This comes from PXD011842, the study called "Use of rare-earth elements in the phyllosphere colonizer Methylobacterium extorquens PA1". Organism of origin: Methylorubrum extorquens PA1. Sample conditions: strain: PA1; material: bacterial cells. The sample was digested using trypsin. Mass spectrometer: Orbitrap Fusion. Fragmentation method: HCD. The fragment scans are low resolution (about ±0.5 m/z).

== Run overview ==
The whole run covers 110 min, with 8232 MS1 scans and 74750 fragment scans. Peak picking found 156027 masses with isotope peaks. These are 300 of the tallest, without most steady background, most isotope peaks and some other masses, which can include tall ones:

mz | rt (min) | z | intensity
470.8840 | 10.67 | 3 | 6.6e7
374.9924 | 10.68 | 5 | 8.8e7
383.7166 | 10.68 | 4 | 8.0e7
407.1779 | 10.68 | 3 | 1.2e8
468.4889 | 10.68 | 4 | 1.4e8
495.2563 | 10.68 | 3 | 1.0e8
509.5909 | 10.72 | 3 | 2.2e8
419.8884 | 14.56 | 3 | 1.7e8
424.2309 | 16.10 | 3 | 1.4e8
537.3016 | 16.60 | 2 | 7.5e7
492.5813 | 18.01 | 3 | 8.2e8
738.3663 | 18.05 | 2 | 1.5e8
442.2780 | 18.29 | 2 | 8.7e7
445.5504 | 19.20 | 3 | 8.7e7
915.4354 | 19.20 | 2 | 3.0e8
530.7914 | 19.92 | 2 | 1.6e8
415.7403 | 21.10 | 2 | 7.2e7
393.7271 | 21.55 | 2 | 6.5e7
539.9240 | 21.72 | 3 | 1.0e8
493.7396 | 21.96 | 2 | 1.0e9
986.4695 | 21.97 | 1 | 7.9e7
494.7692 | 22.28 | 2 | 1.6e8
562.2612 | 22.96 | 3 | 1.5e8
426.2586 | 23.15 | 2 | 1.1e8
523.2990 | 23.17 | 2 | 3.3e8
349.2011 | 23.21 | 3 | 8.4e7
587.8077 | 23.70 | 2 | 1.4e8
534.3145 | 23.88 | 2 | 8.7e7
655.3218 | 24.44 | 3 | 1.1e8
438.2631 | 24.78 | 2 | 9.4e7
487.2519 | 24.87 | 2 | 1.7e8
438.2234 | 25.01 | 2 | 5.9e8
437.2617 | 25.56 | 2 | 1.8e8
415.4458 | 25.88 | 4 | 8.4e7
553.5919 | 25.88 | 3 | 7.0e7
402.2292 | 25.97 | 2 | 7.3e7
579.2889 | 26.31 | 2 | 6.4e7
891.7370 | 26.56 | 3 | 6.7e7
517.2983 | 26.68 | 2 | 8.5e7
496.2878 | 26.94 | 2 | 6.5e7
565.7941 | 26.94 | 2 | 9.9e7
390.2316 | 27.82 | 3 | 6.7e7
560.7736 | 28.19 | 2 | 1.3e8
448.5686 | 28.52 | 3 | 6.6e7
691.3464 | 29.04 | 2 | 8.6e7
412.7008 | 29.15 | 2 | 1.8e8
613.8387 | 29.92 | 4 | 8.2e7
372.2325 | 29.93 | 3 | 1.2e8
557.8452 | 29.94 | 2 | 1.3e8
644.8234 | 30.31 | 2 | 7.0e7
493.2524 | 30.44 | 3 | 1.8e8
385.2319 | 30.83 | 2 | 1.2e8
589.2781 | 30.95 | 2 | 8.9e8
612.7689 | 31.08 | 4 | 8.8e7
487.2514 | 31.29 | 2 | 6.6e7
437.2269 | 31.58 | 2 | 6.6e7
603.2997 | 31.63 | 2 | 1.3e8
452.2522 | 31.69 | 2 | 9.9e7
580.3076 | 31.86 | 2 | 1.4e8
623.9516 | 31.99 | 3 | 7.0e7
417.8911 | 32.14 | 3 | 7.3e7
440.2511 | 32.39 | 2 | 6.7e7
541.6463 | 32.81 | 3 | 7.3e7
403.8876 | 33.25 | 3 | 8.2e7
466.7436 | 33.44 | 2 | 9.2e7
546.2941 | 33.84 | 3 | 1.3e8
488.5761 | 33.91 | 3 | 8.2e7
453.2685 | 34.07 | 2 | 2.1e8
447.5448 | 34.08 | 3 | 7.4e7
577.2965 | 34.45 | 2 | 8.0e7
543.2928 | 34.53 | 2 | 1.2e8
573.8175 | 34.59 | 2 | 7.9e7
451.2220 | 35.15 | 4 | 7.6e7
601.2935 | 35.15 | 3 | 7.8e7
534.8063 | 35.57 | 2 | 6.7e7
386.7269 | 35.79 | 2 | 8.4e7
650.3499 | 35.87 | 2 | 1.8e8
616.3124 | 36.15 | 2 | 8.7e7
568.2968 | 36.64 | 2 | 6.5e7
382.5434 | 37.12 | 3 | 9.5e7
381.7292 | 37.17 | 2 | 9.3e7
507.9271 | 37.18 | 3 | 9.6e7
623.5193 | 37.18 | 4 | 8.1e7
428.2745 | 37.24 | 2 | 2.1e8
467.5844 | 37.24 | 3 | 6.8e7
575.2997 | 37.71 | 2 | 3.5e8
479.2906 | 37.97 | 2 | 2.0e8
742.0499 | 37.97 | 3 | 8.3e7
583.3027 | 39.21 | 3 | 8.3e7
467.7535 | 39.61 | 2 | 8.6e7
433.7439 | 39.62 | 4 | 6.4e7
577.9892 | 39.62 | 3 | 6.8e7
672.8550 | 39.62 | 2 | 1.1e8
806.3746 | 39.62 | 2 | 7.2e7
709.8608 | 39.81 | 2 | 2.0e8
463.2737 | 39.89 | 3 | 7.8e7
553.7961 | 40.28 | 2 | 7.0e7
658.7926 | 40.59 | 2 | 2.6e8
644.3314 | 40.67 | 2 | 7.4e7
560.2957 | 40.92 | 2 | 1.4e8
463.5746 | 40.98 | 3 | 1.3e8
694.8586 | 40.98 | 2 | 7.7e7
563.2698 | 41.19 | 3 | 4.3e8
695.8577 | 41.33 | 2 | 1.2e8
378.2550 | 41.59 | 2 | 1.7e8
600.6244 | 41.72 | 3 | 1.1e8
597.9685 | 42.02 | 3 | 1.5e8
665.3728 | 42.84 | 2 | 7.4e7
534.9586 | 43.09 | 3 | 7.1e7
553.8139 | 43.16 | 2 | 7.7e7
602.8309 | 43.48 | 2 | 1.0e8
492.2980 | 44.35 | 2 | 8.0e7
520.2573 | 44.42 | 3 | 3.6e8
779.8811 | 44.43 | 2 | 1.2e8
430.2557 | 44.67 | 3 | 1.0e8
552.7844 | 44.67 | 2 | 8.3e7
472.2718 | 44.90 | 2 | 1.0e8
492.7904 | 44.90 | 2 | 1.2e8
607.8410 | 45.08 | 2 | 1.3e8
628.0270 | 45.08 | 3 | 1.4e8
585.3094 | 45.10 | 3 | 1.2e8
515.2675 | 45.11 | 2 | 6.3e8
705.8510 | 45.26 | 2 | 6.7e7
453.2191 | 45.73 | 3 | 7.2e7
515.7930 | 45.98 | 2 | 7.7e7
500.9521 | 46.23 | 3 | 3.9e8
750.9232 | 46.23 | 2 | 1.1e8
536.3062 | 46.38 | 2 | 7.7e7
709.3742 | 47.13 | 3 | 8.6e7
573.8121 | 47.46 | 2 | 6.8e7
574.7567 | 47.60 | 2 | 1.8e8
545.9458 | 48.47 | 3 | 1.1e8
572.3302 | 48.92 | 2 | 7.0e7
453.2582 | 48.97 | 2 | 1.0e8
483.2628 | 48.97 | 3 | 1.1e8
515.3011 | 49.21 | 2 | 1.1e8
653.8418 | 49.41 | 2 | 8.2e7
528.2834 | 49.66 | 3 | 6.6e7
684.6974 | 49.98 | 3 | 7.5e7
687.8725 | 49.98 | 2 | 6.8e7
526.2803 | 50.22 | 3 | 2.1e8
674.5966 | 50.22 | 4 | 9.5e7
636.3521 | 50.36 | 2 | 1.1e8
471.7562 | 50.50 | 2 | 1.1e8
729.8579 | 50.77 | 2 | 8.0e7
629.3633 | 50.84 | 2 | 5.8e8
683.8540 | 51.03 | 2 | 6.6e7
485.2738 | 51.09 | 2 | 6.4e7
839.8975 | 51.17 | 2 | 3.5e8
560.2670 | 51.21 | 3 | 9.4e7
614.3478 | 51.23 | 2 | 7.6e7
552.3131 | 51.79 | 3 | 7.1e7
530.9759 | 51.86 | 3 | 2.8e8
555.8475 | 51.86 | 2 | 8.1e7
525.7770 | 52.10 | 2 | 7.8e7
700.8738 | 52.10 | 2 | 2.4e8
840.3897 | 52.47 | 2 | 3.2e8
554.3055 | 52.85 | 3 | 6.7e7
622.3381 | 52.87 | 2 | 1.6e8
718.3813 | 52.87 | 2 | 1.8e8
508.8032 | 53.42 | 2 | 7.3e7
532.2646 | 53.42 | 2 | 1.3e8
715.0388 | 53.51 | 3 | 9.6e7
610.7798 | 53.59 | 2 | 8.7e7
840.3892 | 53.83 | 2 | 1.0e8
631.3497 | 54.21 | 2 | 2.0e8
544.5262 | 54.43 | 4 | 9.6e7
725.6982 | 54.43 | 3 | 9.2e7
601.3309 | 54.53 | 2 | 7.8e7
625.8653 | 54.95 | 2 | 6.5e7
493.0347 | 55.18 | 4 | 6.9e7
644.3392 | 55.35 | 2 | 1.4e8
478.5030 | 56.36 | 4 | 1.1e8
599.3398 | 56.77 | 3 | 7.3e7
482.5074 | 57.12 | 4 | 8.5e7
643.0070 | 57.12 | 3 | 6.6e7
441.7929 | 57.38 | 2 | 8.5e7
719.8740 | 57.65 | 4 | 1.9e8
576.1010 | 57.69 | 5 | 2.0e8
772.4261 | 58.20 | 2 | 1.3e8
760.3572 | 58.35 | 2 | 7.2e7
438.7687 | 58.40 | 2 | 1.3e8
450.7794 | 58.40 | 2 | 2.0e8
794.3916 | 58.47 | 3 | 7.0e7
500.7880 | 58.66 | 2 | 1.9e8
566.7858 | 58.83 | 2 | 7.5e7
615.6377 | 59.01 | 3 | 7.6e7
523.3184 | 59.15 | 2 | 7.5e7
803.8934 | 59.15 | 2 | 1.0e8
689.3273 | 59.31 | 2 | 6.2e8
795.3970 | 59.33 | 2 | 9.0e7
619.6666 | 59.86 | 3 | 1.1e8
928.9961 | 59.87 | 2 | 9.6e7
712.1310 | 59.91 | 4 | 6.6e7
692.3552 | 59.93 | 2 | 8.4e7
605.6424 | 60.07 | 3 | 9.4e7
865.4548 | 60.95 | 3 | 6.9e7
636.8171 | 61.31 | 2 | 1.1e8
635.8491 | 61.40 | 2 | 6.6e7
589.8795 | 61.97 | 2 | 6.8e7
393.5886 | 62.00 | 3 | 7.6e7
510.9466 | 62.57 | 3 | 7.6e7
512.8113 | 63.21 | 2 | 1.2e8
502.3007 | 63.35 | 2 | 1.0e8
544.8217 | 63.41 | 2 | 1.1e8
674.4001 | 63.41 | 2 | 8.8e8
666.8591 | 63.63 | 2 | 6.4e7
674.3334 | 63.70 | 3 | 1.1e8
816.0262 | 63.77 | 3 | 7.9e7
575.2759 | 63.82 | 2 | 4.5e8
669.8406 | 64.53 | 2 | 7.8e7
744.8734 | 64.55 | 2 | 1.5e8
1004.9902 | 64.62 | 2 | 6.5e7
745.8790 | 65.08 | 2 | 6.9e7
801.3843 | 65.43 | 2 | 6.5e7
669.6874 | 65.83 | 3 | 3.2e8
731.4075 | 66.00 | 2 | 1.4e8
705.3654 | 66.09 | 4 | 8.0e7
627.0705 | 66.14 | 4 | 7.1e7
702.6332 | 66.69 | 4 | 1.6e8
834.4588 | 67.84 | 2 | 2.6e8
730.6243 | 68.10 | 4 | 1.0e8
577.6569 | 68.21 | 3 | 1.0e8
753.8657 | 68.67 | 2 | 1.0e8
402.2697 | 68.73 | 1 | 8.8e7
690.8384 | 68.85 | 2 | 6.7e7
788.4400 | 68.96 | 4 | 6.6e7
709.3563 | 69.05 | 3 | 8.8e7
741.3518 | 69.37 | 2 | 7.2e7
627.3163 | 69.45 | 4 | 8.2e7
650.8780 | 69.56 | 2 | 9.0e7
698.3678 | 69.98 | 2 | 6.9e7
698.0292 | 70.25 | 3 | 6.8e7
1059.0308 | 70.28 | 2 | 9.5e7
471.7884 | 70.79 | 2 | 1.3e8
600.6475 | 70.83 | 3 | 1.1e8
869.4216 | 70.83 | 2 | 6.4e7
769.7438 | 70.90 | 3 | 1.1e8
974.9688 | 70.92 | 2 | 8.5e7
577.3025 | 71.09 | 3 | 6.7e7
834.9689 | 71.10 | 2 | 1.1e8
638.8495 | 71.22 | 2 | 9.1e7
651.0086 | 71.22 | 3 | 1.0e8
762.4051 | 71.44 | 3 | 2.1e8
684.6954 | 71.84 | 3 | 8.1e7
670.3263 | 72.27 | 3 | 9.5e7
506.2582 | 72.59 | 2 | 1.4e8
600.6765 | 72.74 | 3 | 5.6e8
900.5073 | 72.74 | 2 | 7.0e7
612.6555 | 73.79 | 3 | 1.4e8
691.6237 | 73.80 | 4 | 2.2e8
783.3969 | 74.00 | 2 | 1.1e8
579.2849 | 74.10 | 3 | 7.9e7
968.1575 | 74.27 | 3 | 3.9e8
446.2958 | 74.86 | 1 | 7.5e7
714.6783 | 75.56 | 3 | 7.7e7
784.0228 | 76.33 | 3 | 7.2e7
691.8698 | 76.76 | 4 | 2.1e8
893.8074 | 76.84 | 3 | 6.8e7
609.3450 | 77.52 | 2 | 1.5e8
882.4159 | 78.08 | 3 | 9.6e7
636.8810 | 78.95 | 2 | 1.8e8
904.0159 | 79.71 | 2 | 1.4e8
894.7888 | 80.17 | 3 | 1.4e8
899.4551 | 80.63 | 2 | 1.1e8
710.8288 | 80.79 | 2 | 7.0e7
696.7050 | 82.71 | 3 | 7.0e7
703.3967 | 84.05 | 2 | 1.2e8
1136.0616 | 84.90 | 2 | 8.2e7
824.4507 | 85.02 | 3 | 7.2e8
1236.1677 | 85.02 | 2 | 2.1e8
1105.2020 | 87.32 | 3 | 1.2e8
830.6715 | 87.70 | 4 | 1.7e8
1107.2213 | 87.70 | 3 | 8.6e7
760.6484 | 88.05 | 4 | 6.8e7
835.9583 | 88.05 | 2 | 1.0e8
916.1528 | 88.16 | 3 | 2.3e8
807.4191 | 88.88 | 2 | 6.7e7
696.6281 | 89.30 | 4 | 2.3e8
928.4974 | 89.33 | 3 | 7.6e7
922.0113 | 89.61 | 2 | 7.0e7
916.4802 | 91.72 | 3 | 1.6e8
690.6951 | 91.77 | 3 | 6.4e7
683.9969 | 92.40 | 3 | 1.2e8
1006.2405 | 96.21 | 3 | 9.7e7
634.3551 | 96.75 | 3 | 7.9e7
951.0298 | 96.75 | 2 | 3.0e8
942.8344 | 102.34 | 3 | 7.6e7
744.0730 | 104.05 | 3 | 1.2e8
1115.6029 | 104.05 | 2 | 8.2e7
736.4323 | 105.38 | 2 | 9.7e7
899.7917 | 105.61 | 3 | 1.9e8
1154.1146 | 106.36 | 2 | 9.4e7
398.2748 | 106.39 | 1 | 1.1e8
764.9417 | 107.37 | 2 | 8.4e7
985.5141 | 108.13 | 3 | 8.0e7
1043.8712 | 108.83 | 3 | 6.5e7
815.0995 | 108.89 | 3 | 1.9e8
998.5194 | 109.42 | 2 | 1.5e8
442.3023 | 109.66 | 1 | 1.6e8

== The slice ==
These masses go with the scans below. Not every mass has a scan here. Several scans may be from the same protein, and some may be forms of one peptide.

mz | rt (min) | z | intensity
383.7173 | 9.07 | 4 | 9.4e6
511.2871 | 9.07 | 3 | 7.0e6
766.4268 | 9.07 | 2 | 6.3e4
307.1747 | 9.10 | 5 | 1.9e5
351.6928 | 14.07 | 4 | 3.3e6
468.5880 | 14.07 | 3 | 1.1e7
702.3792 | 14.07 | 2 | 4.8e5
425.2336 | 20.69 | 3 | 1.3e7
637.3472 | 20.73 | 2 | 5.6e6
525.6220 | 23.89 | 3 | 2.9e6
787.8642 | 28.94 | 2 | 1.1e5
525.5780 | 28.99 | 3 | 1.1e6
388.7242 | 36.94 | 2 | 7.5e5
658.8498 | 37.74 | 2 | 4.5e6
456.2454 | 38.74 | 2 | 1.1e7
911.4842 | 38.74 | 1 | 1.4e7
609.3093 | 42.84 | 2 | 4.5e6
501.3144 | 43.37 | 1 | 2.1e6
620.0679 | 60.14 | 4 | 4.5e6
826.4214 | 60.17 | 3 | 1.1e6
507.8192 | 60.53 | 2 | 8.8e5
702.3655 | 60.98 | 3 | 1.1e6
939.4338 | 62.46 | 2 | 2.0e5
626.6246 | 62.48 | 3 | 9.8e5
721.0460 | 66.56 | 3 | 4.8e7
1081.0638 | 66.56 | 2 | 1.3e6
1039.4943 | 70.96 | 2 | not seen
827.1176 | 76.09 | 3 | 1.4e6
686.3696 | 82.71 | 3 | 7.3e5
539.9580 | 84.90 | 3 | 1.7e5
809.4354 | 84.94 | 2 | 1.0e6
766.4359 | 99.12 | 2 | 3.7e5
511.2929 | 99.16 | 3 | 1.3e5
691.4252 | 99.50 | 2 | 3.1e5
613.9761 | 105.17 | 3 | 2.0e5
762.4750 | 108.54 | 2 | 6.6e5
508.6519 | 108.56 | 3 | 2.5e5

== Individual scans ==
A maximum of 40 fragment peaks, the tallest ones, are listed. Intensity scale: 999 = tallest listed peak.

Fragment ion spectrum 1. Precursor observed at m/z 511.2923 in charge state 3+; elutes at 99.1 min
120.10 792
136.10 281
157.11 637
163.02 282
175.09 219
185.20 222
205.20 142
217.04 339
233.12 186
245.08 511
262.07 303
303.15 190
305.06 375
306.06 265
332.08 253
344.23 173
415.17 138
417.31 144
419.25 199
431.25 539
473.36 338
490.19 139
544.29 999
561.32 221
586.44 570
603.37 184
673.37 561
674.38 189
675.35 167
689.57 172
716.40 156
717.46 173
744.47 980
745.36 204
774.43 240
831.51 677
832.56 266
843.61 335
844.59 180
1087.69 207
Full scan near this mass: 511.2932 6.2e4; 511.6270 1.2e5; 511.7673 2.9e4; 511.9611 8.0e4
Peak labels: 175.09 -> y1; 303.15 -> y2; 431.25 -> y3; 544.29 -> y4; 673.37 -> y5; 744.47 -> y6; 843.61 -> y7; 1087.69 -> y9; 185.20 -> b2; 332.08 -> b3; 689.57 -> b6; 417.31 -> a4; 157.11 -> a2 or y1-H2O; 120.10 -> immonium F; 745.36 -> y6 isotope; 844.59 -> y7 isotope
Best hit: ALFLPFVAELQQR
Certainty: almost certain

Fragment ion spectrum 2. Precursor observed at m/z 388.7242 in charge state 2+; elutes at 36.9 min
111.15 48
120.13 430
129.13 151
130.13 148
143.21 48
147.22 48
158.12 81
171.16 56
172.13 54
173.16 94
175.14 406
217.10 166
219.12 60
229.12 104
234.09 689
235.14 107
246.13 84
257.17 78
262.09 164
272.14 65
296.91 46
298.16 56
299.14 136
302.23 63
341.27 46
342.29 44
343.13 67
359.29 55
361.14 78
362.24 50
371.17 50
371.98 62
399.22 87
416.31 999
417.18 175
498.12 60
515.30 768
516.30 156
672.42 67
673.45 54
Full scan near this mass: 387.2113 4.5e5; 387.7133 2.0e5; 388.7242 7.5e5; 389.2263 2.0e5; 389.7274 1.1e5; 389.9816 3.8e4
Peak labels: 175.14 -> y1; 246.13 -> y2; 359.29 -> y3; 416.31 -> y4; 515.30 -> y5; 262.09 -> b2; 361.14 -> b3; 158.12 -> y1-NH3; 229.12 -> y2-NH3; 341.27 -> y3-H2O; 399.22 -> y4-NH3; 343.13 -> b3-H2O; 234.09 -> a2; 120.13 -> immonium F; 417.18 -> y4 isotope; 516.30 -> y5 isotope
Best hit: NFVGLAR
Certainty: almost certain

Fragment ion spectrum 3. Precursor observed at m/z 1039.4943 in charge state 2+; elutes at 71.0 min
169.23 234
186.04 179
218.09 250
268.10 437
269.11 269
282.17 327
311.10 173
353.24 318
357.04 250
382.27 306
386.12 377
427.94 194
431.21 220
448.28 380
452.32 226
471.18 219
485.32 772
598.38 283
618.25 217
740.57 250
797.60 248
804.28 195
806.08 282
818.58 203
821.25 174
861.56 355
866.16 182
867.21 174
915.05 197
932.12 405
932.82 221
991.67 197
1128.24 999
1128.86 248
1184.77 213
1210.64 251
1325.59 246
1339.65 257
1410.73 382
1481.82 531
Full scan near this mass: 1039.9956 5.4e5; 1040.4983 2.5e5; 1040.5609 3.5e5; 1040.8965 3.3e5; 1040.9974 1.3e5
Peak labels: 448.28 -> y3; 618.25 -> y5; 804.28 -> y7; 861.56 -> y8; 1210.64 -> y11; 797.60 -> y15++; 218.09 -> b2; 386.12 -> b4; 485.32 -> b5; 598.38 -> b6; 740.57 -> b8; 431.21 -> y3-NH3
Best hit: GC(cam)PAVIAAQDYAGADAVLC(cam)R
Certainty: almost certain

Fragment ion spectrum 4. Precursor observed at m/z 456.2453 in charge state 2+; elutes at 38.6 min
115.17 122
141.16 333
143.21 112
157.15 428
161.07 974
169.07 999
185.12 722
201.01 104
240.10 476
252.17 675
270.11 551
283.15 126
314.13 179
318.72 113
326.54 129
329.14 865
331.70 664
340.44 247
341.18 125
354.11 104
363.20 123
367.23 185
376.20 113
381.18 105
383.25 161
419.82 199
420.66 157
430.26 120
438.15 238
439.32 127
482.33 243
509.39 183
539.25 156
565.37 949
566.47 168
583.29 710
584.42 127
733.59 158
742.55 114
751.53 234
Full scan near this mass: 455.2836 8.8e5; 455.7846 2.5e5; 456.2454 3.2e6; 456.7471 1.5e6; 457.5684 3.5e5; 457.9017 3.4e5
Peak labels: 161.07 -> y2; 329.14 -> y4; 430.26 -> y5; 185.12 -> b2; 314.13 -> b3; 482.33 -> b5; 583.29 -> b6; 157.15 -> a2; 383.25 -> a4; 584.42 -> b6 isotope
Best hit: IAEPATPAAA
Certainty: almost certain

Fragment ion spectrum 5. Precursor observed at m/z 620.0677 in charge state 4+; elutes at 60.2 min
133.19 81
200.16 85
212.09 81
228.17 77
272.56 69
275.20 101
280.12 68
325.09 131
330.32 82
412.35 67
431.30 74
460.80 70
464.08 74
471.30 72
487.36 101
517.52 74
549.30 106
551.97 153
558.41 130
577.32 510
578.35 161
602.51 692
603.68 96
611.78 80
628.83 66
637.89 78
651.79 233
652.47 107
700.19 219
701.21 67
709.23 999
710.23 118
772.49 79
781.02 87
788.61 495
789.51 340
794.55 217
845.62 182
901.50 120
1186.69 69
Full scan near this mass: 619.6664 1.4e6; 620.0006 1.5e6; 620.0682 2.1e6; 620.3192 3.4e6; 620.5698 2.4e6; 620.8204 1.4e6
Peak labels: 558.41 -> y4; 330.32 -> y5++; 431.30 -> y7++; 551.97 -> y9++; 602.51 -> y10++; 651.79 -> y11++; 709.23 -> y12++; 845.62 -> y14++; 464.08 -> b3; 577.32 -> b4; 901.50 -> b7; 637.89 -> b10++; 1186.69 -> y10-NH3; 700.19 -> y12-H2O++; 133.19 -> a1; 549.30 -> a4; 788.61 -> b6 or y13++; 578.35 -> b4 isotope
Best hit: C(cam)RFLPNLC(cam)NVTLQSDTLNRR
Certainty: almost certain

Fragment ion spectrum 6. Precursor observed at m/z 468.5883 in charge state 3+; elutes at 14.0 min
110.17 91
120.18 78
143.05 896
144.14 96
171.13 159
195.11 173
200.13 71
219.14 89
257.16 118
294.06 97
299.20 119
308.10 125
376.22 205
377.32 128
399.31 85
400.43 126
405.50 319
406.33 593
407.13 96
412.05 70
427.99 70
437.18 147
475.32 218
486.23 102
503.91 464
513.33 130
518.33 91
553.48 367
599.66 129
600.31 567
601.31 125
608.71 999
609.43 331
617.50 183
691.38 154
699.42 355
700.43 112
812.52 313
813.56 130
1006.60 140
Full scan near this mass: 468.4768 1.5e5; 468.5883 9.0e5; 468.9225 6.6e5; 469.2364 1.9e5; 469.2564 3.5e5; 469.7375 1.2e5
Peak labels: 376.22 -> y3; 513.33 -> y4; 257.16 -> y4++; 600.31 -> y5; 699.42 -> y6; 812.52 -> y7; 475.32 -> y8++; 1006.60 -> y9; 503.91 -> y9++; 553.48 -> y10++; 617.50 -> y11++; 412.05 -> y11+++; 171.13 -> b2; 299.20 -> b3; 143.05 -> a2; 110.17 -> immonium H; 601.31 -> y5 isotope; 700.43 -> y6 isotope; 813.56 -> y7 isotope
Best hit: AVQVGHLVSHSNR
Certainty: almost certain

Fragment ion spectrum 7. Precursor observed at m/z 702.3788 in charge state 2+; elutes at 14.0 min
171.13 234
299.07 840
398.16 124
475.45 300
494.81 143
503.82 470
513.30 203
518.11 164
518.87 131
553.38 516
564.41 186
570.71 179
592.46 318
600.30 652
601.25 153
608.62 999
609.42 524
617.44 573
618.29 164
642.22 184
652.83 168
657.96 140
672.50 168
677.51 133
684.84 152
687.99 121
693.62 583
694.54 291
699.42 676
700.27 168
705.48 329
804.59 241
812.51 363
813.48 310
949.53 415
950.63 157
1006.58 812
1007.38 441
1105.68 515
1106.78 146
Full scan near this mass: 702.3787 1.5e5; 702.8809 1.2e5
The same neutral mass as scan 6, at another charge and at about the same time. The peaks in common include that scan's y5, y6, y7, y8++, y9, y9++, y10++ and y11++.
Peak labels: 513.30 -> y4; 600.30 -> y5; 699.42 -> y6; 812.51 -> y7; 949.53 -> y8; 475.45 -> y8++; 1006.58 -> y9; 503.82 -> y9++; 1105.68 -> y10; 553.38 -> y10++; 617.44 -> y11++; 171.13 -> b2; 398.16 -> b4; 592.46 -> b6; 705.48 -> b7; 804.59 -> b8; 494.81 -> y9-H2O++; 657.96 -> y12-H2O++; 564.41 -> a6; 677.51 -> a7; 693.62 -> p-H2O++; 601.25 -> y5 isotope; 700.27 -> y6 isotope; 950.63 -> y8 isotope; 1106.78 -> y10 isotope
Best hit: AVQVGHLVSHSNR
Certainty: almost certain

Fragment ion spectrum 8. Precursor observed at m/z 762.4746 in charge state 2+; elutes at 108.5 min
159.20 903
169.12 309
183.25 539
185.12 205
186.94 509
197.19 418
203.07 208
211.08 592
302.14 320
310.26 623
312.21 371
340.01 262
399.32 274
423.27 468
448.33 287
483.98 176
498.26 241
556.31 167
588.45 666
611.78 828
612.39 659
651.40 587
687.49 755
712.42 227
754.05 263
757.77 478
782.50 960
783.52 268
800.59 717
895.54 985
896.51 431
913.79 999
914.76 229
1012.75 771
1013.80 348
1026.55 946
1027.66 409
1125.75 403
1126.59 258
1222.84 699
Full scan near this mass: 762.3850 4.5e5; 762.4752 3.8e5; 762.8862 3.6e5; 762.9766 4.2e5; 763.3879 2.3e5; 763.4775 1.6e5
Peak labels: 588.45 -> y6; 687.49 -> y7; 800.59 -> y8; 913.79 -> y9; 1012.75 -> y10; 1125.75 -> y11; 1222.84 -> y12; 203.07 -> b2; 302.14 -> b3; 399.32 -> b4; 448.33 -> y9-H2O++; 185.12 -> b2-H2O; 914.76 -> y9 isotope; 1013.80 -> y10 isotope; 1126.59 -> y11 isotope
Best hit: SDVPLVLIVGLLGTK
Certainty: almost certain

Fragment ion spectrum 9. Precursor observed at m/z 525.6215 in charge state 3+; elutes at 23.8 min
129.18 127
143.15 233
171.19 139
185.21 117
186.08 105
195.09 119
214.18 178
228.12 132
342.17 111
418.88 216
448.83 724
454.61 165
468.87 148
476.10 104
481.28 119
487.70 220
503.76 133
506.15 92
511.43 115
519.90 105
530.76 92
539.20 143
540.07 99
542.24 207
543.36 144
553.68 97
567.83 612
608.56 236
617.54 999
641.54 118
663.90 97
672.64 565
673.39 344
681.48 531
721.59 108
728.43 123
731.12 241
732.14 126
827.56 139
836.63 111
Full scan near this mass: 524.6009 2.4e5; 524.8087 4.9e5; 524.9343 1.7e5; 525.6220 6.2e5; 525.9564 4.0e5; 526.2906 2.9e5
Peak labels: 641.54 -> y5; 728.43 -> y6; 827.56 -> y7; 539.20 -> y9++; 567.83 -> y10++; 617.54 -> y11++; 681.48 -> y12++; 731.12 -> y13++; 214.18 -> b2; 342.17 -> b3; 129.18 -> y1-H2O; 672.64 -> y12-H2O++; 481.28 -> b5-NH3; 519.90 -> p-H2O+++
Best hit: (carb)-AVQVGHLVSHSNRK
Certainty: more likely than not

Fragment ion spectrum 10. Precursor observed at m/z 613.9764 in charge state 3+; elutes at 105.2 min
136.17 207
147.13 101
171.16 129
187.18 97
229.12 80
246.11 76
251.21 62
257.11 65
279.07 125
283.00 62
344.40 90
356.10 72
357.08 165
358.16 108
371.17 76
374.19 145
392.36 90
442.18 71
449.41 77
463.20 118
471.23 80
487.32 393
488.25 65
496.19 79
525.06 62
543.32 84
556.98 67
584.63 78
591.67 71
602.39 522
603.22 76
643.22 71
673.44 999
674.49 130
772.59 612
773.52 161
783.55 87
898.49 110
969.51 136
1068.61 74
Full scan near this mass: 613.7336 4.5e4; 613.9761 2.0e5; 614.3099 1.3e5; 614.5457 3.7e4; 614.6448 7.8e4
Peak labels: 246.11 -> y2; 374.19 -> y3; 487.32 -> y4; 602.39 -> y5; 673.44 -> y6; 772.59 -> y7; 643.22 -> y12++; 279.07 -> b2; 442.18 -> b3; 783.55 -> b6; 392.36 -> b6++; 898.49 -> b7; 969.51 -> b8; 1068.61 -> b9; 229.12 -> y2-NH3; 251.21 -> a2; 136.17 -> immonium Y; 488.25 -> y4 isotope; 603.22 -> y5 isotope; 674.49 -> y6 isotope; 773.52 -> y7 isotope
Best hit: YDYLDLDAVVADLQAR
Certainty: almost certain

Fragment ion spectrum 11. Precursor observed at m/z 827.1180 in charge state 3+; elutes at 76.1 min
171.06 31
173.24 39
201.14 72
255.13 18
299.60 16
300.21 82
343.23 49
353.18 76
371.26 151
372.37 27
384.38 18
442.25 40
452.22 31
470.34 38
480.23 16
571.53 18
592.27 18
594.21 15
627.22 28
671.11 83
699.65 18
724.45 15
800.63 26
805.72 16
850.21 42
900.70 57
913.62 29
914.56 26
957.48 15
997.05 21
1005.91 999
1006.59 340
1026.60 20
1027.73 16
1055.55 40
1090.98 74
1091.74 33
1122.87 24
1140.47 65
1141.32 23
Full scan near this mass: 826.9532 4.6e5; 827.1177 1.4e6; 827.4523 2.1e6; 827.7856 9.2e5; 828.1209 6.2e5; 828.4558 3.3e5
Peak labels: 850.21 -> y16++; 900.70 -> y17++; 1005.91 -> y19++; 671.11 -> y19+++; 1090.98 -> y21++; 1140.47 -> y22++; 201.14 -> b2; 300.21 -> b3; 371.26 -> b4; 353.18 -> b4-H2O; 452.22 -> b5-H2O; 173.24 -> a2; 343.23 -> a4; 372.37 -> b4 isotope
Best hit: SLVAVPITGQMAARPAEEVAEIAR
Certainty: highly likely

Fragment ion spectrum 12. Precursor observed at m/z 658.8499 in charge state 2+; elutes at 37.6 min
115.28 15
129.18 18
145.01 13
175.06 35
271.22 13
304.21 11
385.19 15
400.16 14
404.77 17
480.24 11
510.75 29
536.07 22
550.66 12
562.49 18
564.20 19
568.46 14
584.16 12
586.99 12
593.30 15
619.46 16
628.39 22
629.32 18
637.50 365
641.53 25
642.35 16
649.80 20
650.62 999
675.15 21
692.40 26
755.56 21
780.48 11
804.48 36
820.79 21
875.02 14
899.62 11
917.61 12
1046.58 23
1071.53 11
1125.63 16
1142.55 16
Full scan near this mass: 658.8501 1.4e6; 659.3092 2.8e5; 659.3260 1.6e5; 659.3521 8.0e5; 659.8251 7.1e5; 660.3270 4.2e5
Peak labels: 175.06 -> y1; 804.48 -> y7; 1046.58 -> y9; 755.56 -> b6
Best hit: (carb)-AREIELSQTAR
Certainty: more likely than not

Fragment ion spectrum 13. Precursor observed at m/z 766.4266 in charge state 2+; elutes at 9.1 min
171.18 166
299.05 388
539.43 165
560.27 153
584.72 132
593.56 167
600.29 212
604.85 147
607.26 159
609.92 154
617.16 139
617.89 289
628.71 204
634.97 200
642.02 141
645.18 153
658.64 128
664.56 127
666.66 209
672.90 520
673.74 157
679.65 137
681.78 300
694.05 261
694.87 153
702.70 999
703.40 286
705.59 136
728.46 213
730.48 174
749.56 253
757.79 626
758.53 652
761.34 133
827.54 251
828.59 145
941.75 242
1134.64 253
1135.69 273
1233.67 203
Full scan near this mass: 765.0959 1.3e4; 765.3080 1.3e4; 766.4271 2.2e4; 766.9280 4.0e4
Against scan 6, the neutral mass is about 128.10 Da heavier. The peaks in common include scan 6's b2 and b3. Moved by the same mass, divided by the ion's charge: scan 6's y5 to 728.46 (y6 here), y6 to 827.54 (y7 here), y8++ to 539.43 (y9++ here), y9 to 1134.64 (y10 here), y11++ to 681.78 (y12++ here).
Peak labels: 728.46 -> y6; 827.54 -> y7; 539.43 -> y9++; 1134.64 -> y10; 1233.67 -> y11; 681.78 -> y12++; 171.18 -> b2; 299.05 -> b3; 705.59 -> b7; 757.79 -> p-H2O++; 828.59 -> y7 isotope
Best hit: AVQVGHLVSHSNRK
Certainty: almost certain

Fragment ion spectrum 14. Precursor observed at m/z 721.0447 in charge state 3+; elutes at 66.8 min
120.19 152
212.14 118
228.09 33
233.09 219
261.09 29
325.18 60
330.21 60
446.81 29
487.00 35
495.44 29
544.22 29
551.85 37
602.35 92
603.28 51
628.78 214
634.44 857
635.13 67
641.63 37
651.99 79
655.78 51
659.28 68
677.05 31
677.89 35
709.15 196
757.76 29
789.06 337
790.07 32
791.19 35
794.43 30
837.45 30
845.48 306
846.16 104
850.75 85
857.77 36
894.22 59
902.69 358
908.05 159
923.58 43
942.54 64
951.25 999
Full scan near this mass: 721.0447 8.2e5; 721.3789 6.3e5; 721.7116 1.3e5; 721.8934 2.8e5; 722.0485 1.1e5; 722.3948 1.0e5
Against scan 5, the neutral mass is about 316.13 Da lighter. Shared peaks include scan 5's y9++, y11++, y12++ and y14++. Shifted by that mass: scan 5's b4 to 261.09 (b2 here).
Peak labels: 659.28 -> y5; 495.44 -> y8++; 551.85 -> y9++; 651.99 -> y11++; 709.15 -> y12++; 789.06 -> y13++; 845.48 -> y14++; 902.69 -> y15++; 951.25 -> y16++; 634.44 -> y16+++; 261.09 -> b2; 233.09 -> a2; 602.35 -> y10++ or y15+++; 628.78 -> y16-NH3+++ or y16-H2O+++; 120.19 -> immonium F
Best hit: FLPNLC(cam)NVTLQSDTLNRR
Certainty: almost certain

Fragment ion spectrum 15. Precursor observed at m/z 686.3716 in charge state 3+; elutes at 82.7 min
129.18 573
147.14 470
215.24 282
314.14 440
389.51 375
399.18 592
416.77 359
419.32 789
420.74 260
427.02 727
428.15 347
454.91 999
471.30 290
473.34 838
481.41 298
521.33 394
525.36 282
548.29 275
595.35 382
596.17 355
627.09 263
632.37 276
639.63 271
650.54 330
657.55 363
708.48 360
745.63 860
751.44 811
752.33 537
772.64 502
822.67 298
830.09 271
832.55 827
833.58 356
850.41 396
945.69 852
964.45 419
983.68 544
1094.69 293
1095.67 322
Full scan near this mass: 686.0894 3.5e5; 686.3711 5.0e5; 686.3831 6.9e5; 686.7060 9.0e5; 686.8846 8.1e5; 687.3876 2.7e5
Peak labels: 147.14 -> y1; 521.33 -> y5; 751.44 -> y7; 850.41 -> y8; 314.14 -> b3; 595.35 -> b6; 708.48 -> b7; 419.32 -> b8++; 454.91 -> b9++; 1094.69 -> b11; 548.29 -> b11++; 129.18 -> y1-H2O; 632.37 -> y6-H2O; 481.41 -> b10-H2O++
Best hit: NAKPALIEAADLVTEMGSVK
Certainty: almost certain

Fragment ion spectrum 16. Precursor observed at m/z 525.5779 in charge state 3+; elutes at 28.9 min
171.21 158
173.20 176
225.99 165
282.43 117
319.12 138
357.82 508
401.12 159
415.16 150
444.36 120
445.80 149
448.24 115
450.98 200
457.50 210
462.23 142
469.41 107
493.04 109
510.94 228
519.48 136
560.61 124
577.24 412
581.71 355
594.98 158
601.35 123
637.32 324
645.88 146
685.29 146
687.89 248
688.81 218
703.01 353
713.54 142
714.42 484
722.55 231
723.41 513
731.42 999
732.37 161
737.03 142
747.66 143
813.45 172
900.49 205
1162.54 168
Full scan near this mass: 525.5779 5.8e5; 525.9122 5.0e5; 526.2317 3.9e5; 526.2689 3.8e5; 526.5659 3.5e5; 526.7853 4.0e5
Peak labels: 319.12 -> y3; 448.24 -> y4; 577.24 -> y5; 714.42 -> y6; 357.82 -> y6++; 813.45 -> y7; 900.49 -> y8; 450.98 -> y8++; 1162.54 -> y10; 581.71 -> y10++; 645.88 -> y11++; 703.01 -> y12++; 731.42 -> y13++; 171.21 -> b2; 722.55 -> y13-H2O++
Best hit: IGNQDFSVHEESGR
Certainty: almost certain

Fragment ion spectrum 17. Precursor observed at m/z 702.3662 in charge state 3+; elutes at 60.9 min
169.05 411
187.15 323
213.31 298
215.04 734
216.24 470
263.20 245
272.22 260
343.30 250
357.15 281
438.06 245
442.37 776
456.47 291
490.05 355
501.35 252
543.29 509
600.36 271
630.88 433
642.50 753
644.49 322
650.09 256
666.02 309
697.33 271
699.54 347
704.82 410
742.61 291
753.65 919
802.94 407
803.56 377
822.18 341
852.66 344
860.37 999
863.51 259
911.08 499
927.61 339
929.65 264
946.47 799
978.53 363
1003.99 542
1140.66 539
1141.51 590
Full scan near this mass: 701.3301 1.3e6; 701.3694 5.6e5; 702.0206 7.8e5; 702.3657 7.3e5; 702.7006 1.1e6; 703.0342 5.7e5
Peak labels: 442.37 -> y4; 543.29 -> y5; 272.22 -> y5++; 642.50 -> y6; 1140.66 -> y11; 697.33 -> y13++; 753.65 -> y14++; 802.94 -> y15++; 860.37 -> y16++; 946.47 -> y18++; 1003.99 -> y19++; 215.04 -> b2; 501.35 -> b5; 600.36 -> b6; 357.15 -> b7++; 187.15 -> a2
Best hit: VDATNVIDHPAC(cam)AVVTPIGR
Certainty: almost certain

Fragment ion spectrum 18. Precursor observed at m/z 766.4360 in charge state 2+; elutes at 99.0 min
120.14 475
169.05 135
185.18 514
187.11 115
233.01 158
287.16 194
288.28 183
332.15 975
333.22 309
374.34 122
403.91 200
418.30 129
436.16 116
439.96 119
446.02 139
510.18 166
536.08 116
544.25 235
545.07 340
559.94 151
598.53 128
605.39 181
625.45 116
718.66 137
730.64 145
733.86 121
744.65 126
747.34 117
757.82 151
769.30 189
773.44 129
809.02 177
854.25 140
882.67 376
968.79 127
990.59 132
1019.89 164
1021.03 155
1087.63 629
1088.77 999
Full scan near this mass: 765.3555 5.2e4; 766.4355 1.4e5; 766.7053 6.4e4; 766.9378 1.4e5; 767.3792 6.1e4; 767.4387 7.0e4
Same neutral mass as scan 1, at another charge and at about the same time. Recurring here: scan 1's b2, b3, y4 and y9.
Peak labels: 544.25 -> y4; 990.59 -> y8; 1087.63 -> y9; 185.18 -> b2; 332.15 -> b3; 120.14 -> immonium F
Best hit: ALFLPFVAELQQR
Certainty: almost certain

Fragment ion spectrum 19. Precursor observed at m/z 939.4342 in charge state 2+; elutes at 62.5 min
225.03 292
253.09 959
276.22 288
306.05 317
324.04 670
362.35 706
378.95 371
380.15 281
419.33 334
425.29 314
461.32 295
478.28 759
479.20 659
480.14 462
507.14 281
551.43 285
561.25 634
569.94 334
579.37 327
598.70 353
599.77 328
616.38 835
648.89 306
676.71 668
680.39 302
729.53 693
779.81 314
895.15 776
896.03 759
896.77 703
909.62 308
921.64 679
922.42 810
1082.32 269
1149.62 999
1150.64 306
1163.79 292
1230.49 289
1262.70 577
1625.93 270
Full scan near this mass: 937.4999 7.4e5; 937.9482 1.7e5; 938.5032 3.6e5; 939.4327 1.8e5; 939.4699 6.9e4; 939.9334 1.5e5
Peak labels: 276.22 -> y2; 478.28 -> y4; 1149.62 -> y11; 1262.70 -> y12; 1625.93 -> y15; 253.09 -> b2; 324.04 -> b3; 616.38 -> b5; 729.53 -> b6; 551.43 -> b10++; 1230.49 -> b11; 461.32 -> y4-NH3; 306.05 -> b3-H2O; 225.03 -> a2; 1150.64 -> y11 isotope
Best hit: DHAEYLGDTVEAVAMEK
Certainty: almost certain

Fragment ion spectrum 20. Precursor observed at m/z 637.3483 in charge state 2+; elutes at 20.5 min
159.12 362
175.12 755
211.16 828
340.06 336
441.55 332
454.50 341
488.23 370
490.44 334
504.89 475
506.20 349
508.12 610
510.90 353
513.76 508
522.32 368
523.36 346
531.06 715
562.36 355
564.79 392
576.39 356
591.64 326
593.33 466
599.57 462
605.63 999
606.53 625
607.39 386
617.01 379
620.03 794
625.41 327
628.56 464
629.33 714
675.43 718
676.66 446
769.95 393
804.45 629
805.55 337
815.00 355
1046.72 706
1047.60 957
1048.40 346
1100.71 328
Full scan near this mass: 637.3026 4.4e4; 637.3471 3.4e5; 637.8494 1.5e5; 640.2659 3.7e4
Peak labels: 175.12 -> y1; 562.36 -> y5; 675.43 -> y6; 804.45 -> y7; 1046.72 -> y9; 211.16 -> b2-NH3; 628.56 -> p-H2O++; 805.55 -> y7 isotope
Best hit: AREIELSQTAR
Certainty: almost certain

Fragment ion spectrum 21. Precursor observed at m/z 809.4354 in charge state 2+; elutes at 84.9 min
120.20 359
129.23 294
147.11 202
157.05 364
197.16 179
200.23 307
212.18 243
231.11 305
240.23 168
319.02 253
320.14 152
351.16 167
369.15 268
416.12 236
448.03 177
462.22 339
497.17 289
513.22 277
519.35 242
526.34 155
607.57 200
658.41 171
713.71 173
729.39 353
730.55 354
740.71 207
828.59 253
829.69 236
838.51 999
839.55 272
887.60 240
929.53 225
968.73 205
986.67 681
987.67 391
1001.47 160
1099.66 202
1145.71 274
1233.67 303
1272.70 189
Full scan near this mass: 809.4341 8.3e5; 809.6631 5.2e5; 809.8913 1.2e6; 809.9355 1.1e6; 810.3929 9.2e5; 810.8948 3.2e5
Peak labels: 416.12 -> y4; 658.41 -> y6; 729.39 -> y7; 828.59 -> y8; 929.53 -> y9; 986.67 -> y10; 1099.66 -> y11; 200.23 -> b3; 519.35 -> b6; 157.05 -> y1-H2O; 968.73 -> y10-H2O; 120.20 -> immonium F; 987.67 -> y10 isotope
Best hit: AAGFGDIGTVALEAGLR
Certainty: almost certain

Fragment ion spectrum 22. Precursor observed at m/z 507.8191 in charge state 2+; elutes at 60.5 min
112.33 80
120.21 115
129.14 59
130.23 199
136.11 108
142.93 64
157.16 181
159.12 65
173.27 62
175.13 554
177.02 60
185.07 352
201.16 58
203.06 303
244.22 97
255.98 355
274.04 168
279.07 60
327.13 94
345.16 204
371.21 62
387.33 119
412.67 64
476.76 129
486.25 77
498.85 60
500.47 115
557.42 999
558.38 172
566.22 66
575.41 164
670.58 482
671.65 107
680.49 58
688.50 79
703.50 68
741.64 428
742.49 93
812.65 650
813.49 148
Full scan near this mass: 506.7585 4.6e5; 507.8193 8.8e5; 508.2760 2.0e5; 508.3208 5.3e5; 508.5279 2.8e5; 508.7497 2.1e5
Peak labels: 387.33 -> y3; 500.47 -> y4; 557.42 -> y5; 670.58 -> y6; 741.64 -> y7; 371.21 -> y7++; 812.65 -> y8; 203.06 -> b2; 274.04 -> b3; 345.16 -> b4; 157.16 -> y1-H2O; 185.07 -> b2-H2O; 327.13 -> b4-H2O; 175.13 -> y1 or a2; 498.85 -> p-H2O++; 558.38 -> y5 isotope; 671.65 -> y6 isotope; 742.49 -> y7 isotope; 813.49 -> y8 isotope
Best hit: TTAALGLVLR
Certainty: almost certain

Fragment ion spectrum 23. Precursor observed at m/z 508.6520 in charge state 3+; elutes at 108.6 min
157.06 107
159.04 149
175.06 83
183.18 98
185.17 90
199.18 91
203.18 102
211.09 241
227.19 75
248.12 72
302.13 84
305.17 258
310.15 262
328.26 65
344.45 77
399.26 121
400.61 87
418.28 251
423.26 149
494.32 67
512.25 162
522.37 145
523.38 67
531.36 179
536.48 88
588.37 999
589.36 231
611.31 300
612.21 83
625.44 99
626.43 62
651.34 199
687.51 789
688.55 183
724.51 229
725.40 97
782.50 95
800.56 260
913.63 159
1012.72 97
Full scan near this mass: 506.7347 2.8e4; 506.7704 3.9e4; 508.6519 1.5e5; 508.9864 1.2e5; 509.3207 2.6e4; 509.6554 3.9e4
The same neutral mass as scan 8, in a different charge state and at about the same time. The peaks in common include scan 8's b2, b3, b4, y6, y7, y8, y9 and y10.
Peak labels: 248.12 -> y2; 305.17 -> y3; 418.28 -> y4; 531.36 -> y5; 588.37 -> y6; 687.51 -> y7; 344.45 -> y7++; 800.56 -> y8; 400.61 -> y8++; 913.63 -> y9; 1012.72 -> y10; 203.18 -> b2; 302.13 -> b3; 399.26 -> b4; 512.25 -> b5; 611.31 -> b6; 724.51 -> b7; 782.50 -> y8-H2O; 185.17 -> b2-H2O; 494.32 -> b5-H2O; 175.06 -> a2; 589.36 -> y6 isotope; 688.55 -> y7 isotope; 725.40 -> b7 isotope
Best hit: SDVPLVLIVGLLGTK
Certainty: almost certain

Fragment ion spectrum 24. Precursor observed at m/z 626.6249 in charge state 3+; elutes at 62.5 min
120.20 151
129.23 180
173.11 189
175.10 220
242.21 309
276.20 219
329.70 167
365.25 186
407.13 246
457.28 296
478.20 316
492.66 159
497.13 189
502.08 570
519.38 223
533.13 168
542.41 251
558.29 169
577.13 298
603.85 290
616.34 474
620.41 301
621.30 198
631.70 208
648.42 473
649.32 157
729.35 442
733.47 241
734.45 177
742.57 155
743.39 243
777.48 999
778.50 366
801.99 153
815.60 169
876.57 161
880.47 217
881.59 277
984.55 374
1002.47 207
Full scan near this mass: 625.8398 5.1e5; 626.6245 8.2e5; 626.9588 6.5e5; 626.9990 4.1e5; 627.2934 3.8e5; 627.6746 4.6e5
Same neutral mass as scan 19, at another charge and at about the same time. Recurring here: scan 19's b6, y2 and y4.
Peak labels: 276.20 -> y2; 407.13 -> y3; 478.20 -> y4; 577.13 -> y5; 648.42 -> y6; 777.48 -> y7; 876.57 -> y8; 631.70 -> y12++; 729.35 -> b6; 365.25 -> b6++; 1002.47 -> b9; 502.08 -> b9++; 801.99 -> b15++; 129.23 -> y1-H2O; 492.66 -> b9-H2O++; 542.41 -> b10-H2O++; 649.32 -> y6 isotope; 778.50 -> y7 isotope
Best hit: DHAEYLGDTVEAVAMEK
Certainty: almost certain

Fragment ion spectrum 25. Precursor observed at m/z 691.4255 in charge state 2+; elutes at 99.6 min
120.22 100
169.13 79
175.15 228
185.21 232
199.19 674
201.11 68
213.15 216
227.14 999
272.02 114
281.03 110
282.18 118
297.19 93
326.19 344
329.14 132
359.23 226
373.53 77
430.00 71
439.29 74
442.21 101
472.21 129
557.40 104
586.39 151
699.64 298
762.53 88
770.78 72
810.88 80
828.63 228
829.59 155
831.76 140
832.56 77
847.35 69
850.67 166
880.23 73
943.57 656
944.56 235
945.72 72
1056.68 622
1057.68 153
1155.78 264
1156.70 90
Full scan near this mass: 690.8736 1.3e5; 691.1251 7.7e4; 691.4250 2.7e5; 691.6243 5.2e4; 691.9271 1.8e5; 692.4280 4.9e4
Peak labels: 175.15 -> y1; 359.23 -> y3; 472.21 -> y4; 586.39 -> y5; 699.64 -> y6; 828.63 -> y7; 943.57 -> y8; 1056.68 -> y9; 1155.78 -> y10; 227.14 -> b2; 326.19 -> b3; 439.29 -> b4; 199.19 -> a2; 829.59 -> y7 isotope; 944.56 -> y8 isotope; 1057.68 -> y9 isotope; 1156.70 -> y10 isotope
Best hit: LLVLDELNIALR
Certainty: almost certain

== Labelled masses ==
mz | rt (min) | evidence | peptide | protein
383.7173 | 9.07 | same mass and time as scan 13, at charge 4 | AVQVGHLVSHSNRK | rpmB
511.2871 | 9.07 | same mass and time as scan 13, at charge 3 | AVQVGHLVSHSNRK | rpmB
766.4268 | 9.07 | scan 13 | AVQVGHLVSHSNRK | rpmB
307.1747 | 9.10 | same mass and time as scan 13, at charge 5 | AVQVGHLVSHSNRK | rpmB
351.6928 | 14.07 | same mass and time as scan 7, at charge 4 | AVQVGHLVSHSNR | rpmB
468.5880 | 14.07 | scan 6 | AVQVGHLVSHSNR | rpmB
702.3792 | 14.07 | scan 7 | AVQVGHLVSHSNR | rpmB
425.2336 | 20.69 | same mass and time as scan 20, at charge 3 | AREIELSQTAR | rpmB
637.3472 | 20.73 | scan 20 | AREIELSQTAR | rpmB
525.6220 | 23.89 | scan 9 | (carb)-AVQVGHLVSHSNRK (uncertain) | rpmB, if the peptide is right
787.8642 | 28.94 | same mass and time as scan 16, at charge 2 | IGNQDFSVHEESGR | tetrahydrofolate synthase (A0A1S1P3F1)
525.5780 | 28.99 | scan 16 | IGNQDFSVHEESGR | tetrahydrofolate synthase (A0A1S1P3F1)
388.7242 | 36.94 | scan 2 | NFVGLAR | tetrahydrofolate synthase (A0A1S1P3F1)
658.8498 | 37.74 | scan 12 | (carb)-AREIELSQTAR (uncertain) | rpmB, if the peptide is right
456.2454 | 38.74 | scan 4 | IAEPATPAAA | rpmB
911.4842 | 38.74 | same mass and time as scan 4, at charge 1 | IAEPATPAAA | rpmB
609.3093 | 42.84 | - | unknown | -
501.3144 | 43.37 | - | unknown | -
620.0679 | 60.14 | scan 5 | C(cam)RFLPNLC(cam)NVTLQSDTLNRR | rpmB
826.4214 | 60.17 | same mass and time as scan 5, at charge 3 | C(cam)RFLPNLC(cam)NVTLQSDTLNRR | rpmB
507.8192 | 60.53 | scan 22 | TTAALGLVLR | Corrinoid adenosyltransferase (B7KTQ9)
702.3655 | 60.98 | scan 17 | VDATNVIDHPAC(cam)AVVTPIGR | tetrahydrofolate synthase (A0A1S1P3F1)
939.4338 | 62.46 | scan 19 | DHAEYLGDTVEAVAMEK | tetrahydrofolate synthase (A0A1S1P3F1)
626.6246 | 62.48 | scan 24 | DHAEYLGDTVEAVAMEK | tetrahydrofolate synthase (A0A1S1P3F1)
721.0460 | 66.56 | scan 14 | FLPNLC(cam)NVTLQSDTLNRR | rpmB
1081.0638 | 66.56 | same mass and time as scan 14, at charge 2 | FLPNLC(cam)NVTLQSDTLNRR | rpmB
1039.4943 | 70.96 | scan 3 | GC(cam)PAVIAAQDYAGADAVLC(cam)R | tetrahydrofolate synthase (A0A1S1P3F1)
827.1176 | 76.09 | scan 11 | SLVAVPITGQMAARPAEEVAEIAR | tetrahydrofolate synthase (A0A1S1P3F1)
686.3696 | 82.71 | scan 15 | NAKPALIEAADLVTEMGSVK | Corrinoid adenosyltransferase (B7KTQ9)
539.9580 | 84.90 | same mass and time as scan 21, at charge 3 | AAGFGDIGTVALEAGLR | tetrahydrofolate synthase (A0A1S1P3F1)
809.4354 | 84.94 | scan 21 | AAGFGDIGTVALEAGLR | tetrahydrofolate synthase (A0A1S1P3F1)
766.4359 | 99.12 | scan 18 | ALFLPFVAELQQR | AFG1-like ATPase (A0A2N9AX03)
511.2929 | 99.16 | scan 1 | ALFLPFVAELQQR | AFG1-like ATPase (A0A2N9AX03)
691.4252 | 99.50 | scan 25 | LLVLDELNIALR | Corrinoid adenosyltransferase (B7KTQ9)
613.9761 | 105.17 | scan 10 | YDYLDLDAVVADLQAR | Corrinoid adenosyltransferase (B7KTQ9)
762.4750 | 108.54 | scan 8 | SDVPLVLIVGLLGTK | tetrahydrofolate synthase (A0A1S1P3F1)
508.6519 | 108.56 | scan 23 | SDVPLVLIVGLLGTK | tetrahydrofolate synthase (A0A1S1P3F1)

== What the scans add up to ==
- Scans 2, 3, 8, 11, 16, 17, 19, 21, 23 and 24: 8 peptides of tetrahydrofolate synthase (BK022_18030, A0A1S1P3F1, Methylorubrum extorquens). These scans cover residues 149-185, 192-211, 223-236, 271-287, 338-352 and 360-390 of its 441 residues.
- Scans 4, 5, 6, 7, 13, 14 and 20: 6 peptides of Large ribosomal subunit protein bL28 (rpmB, A9W6T5, Methylorubrum extorquens). These scans cover residues 11-24, 27-46, 72-82 and 92-101 of its 101 residues. Scans 9 and 12 may belong here too.
- Scans 10, 15, 22 and 25: 4 peptides of Corrinoid adenosyltransferase (Mchl_1723, B7KTQ9, Methylorubrum extorquens). These scans cover residues 44-53, 127-154 and 166-185 of its 200 residues.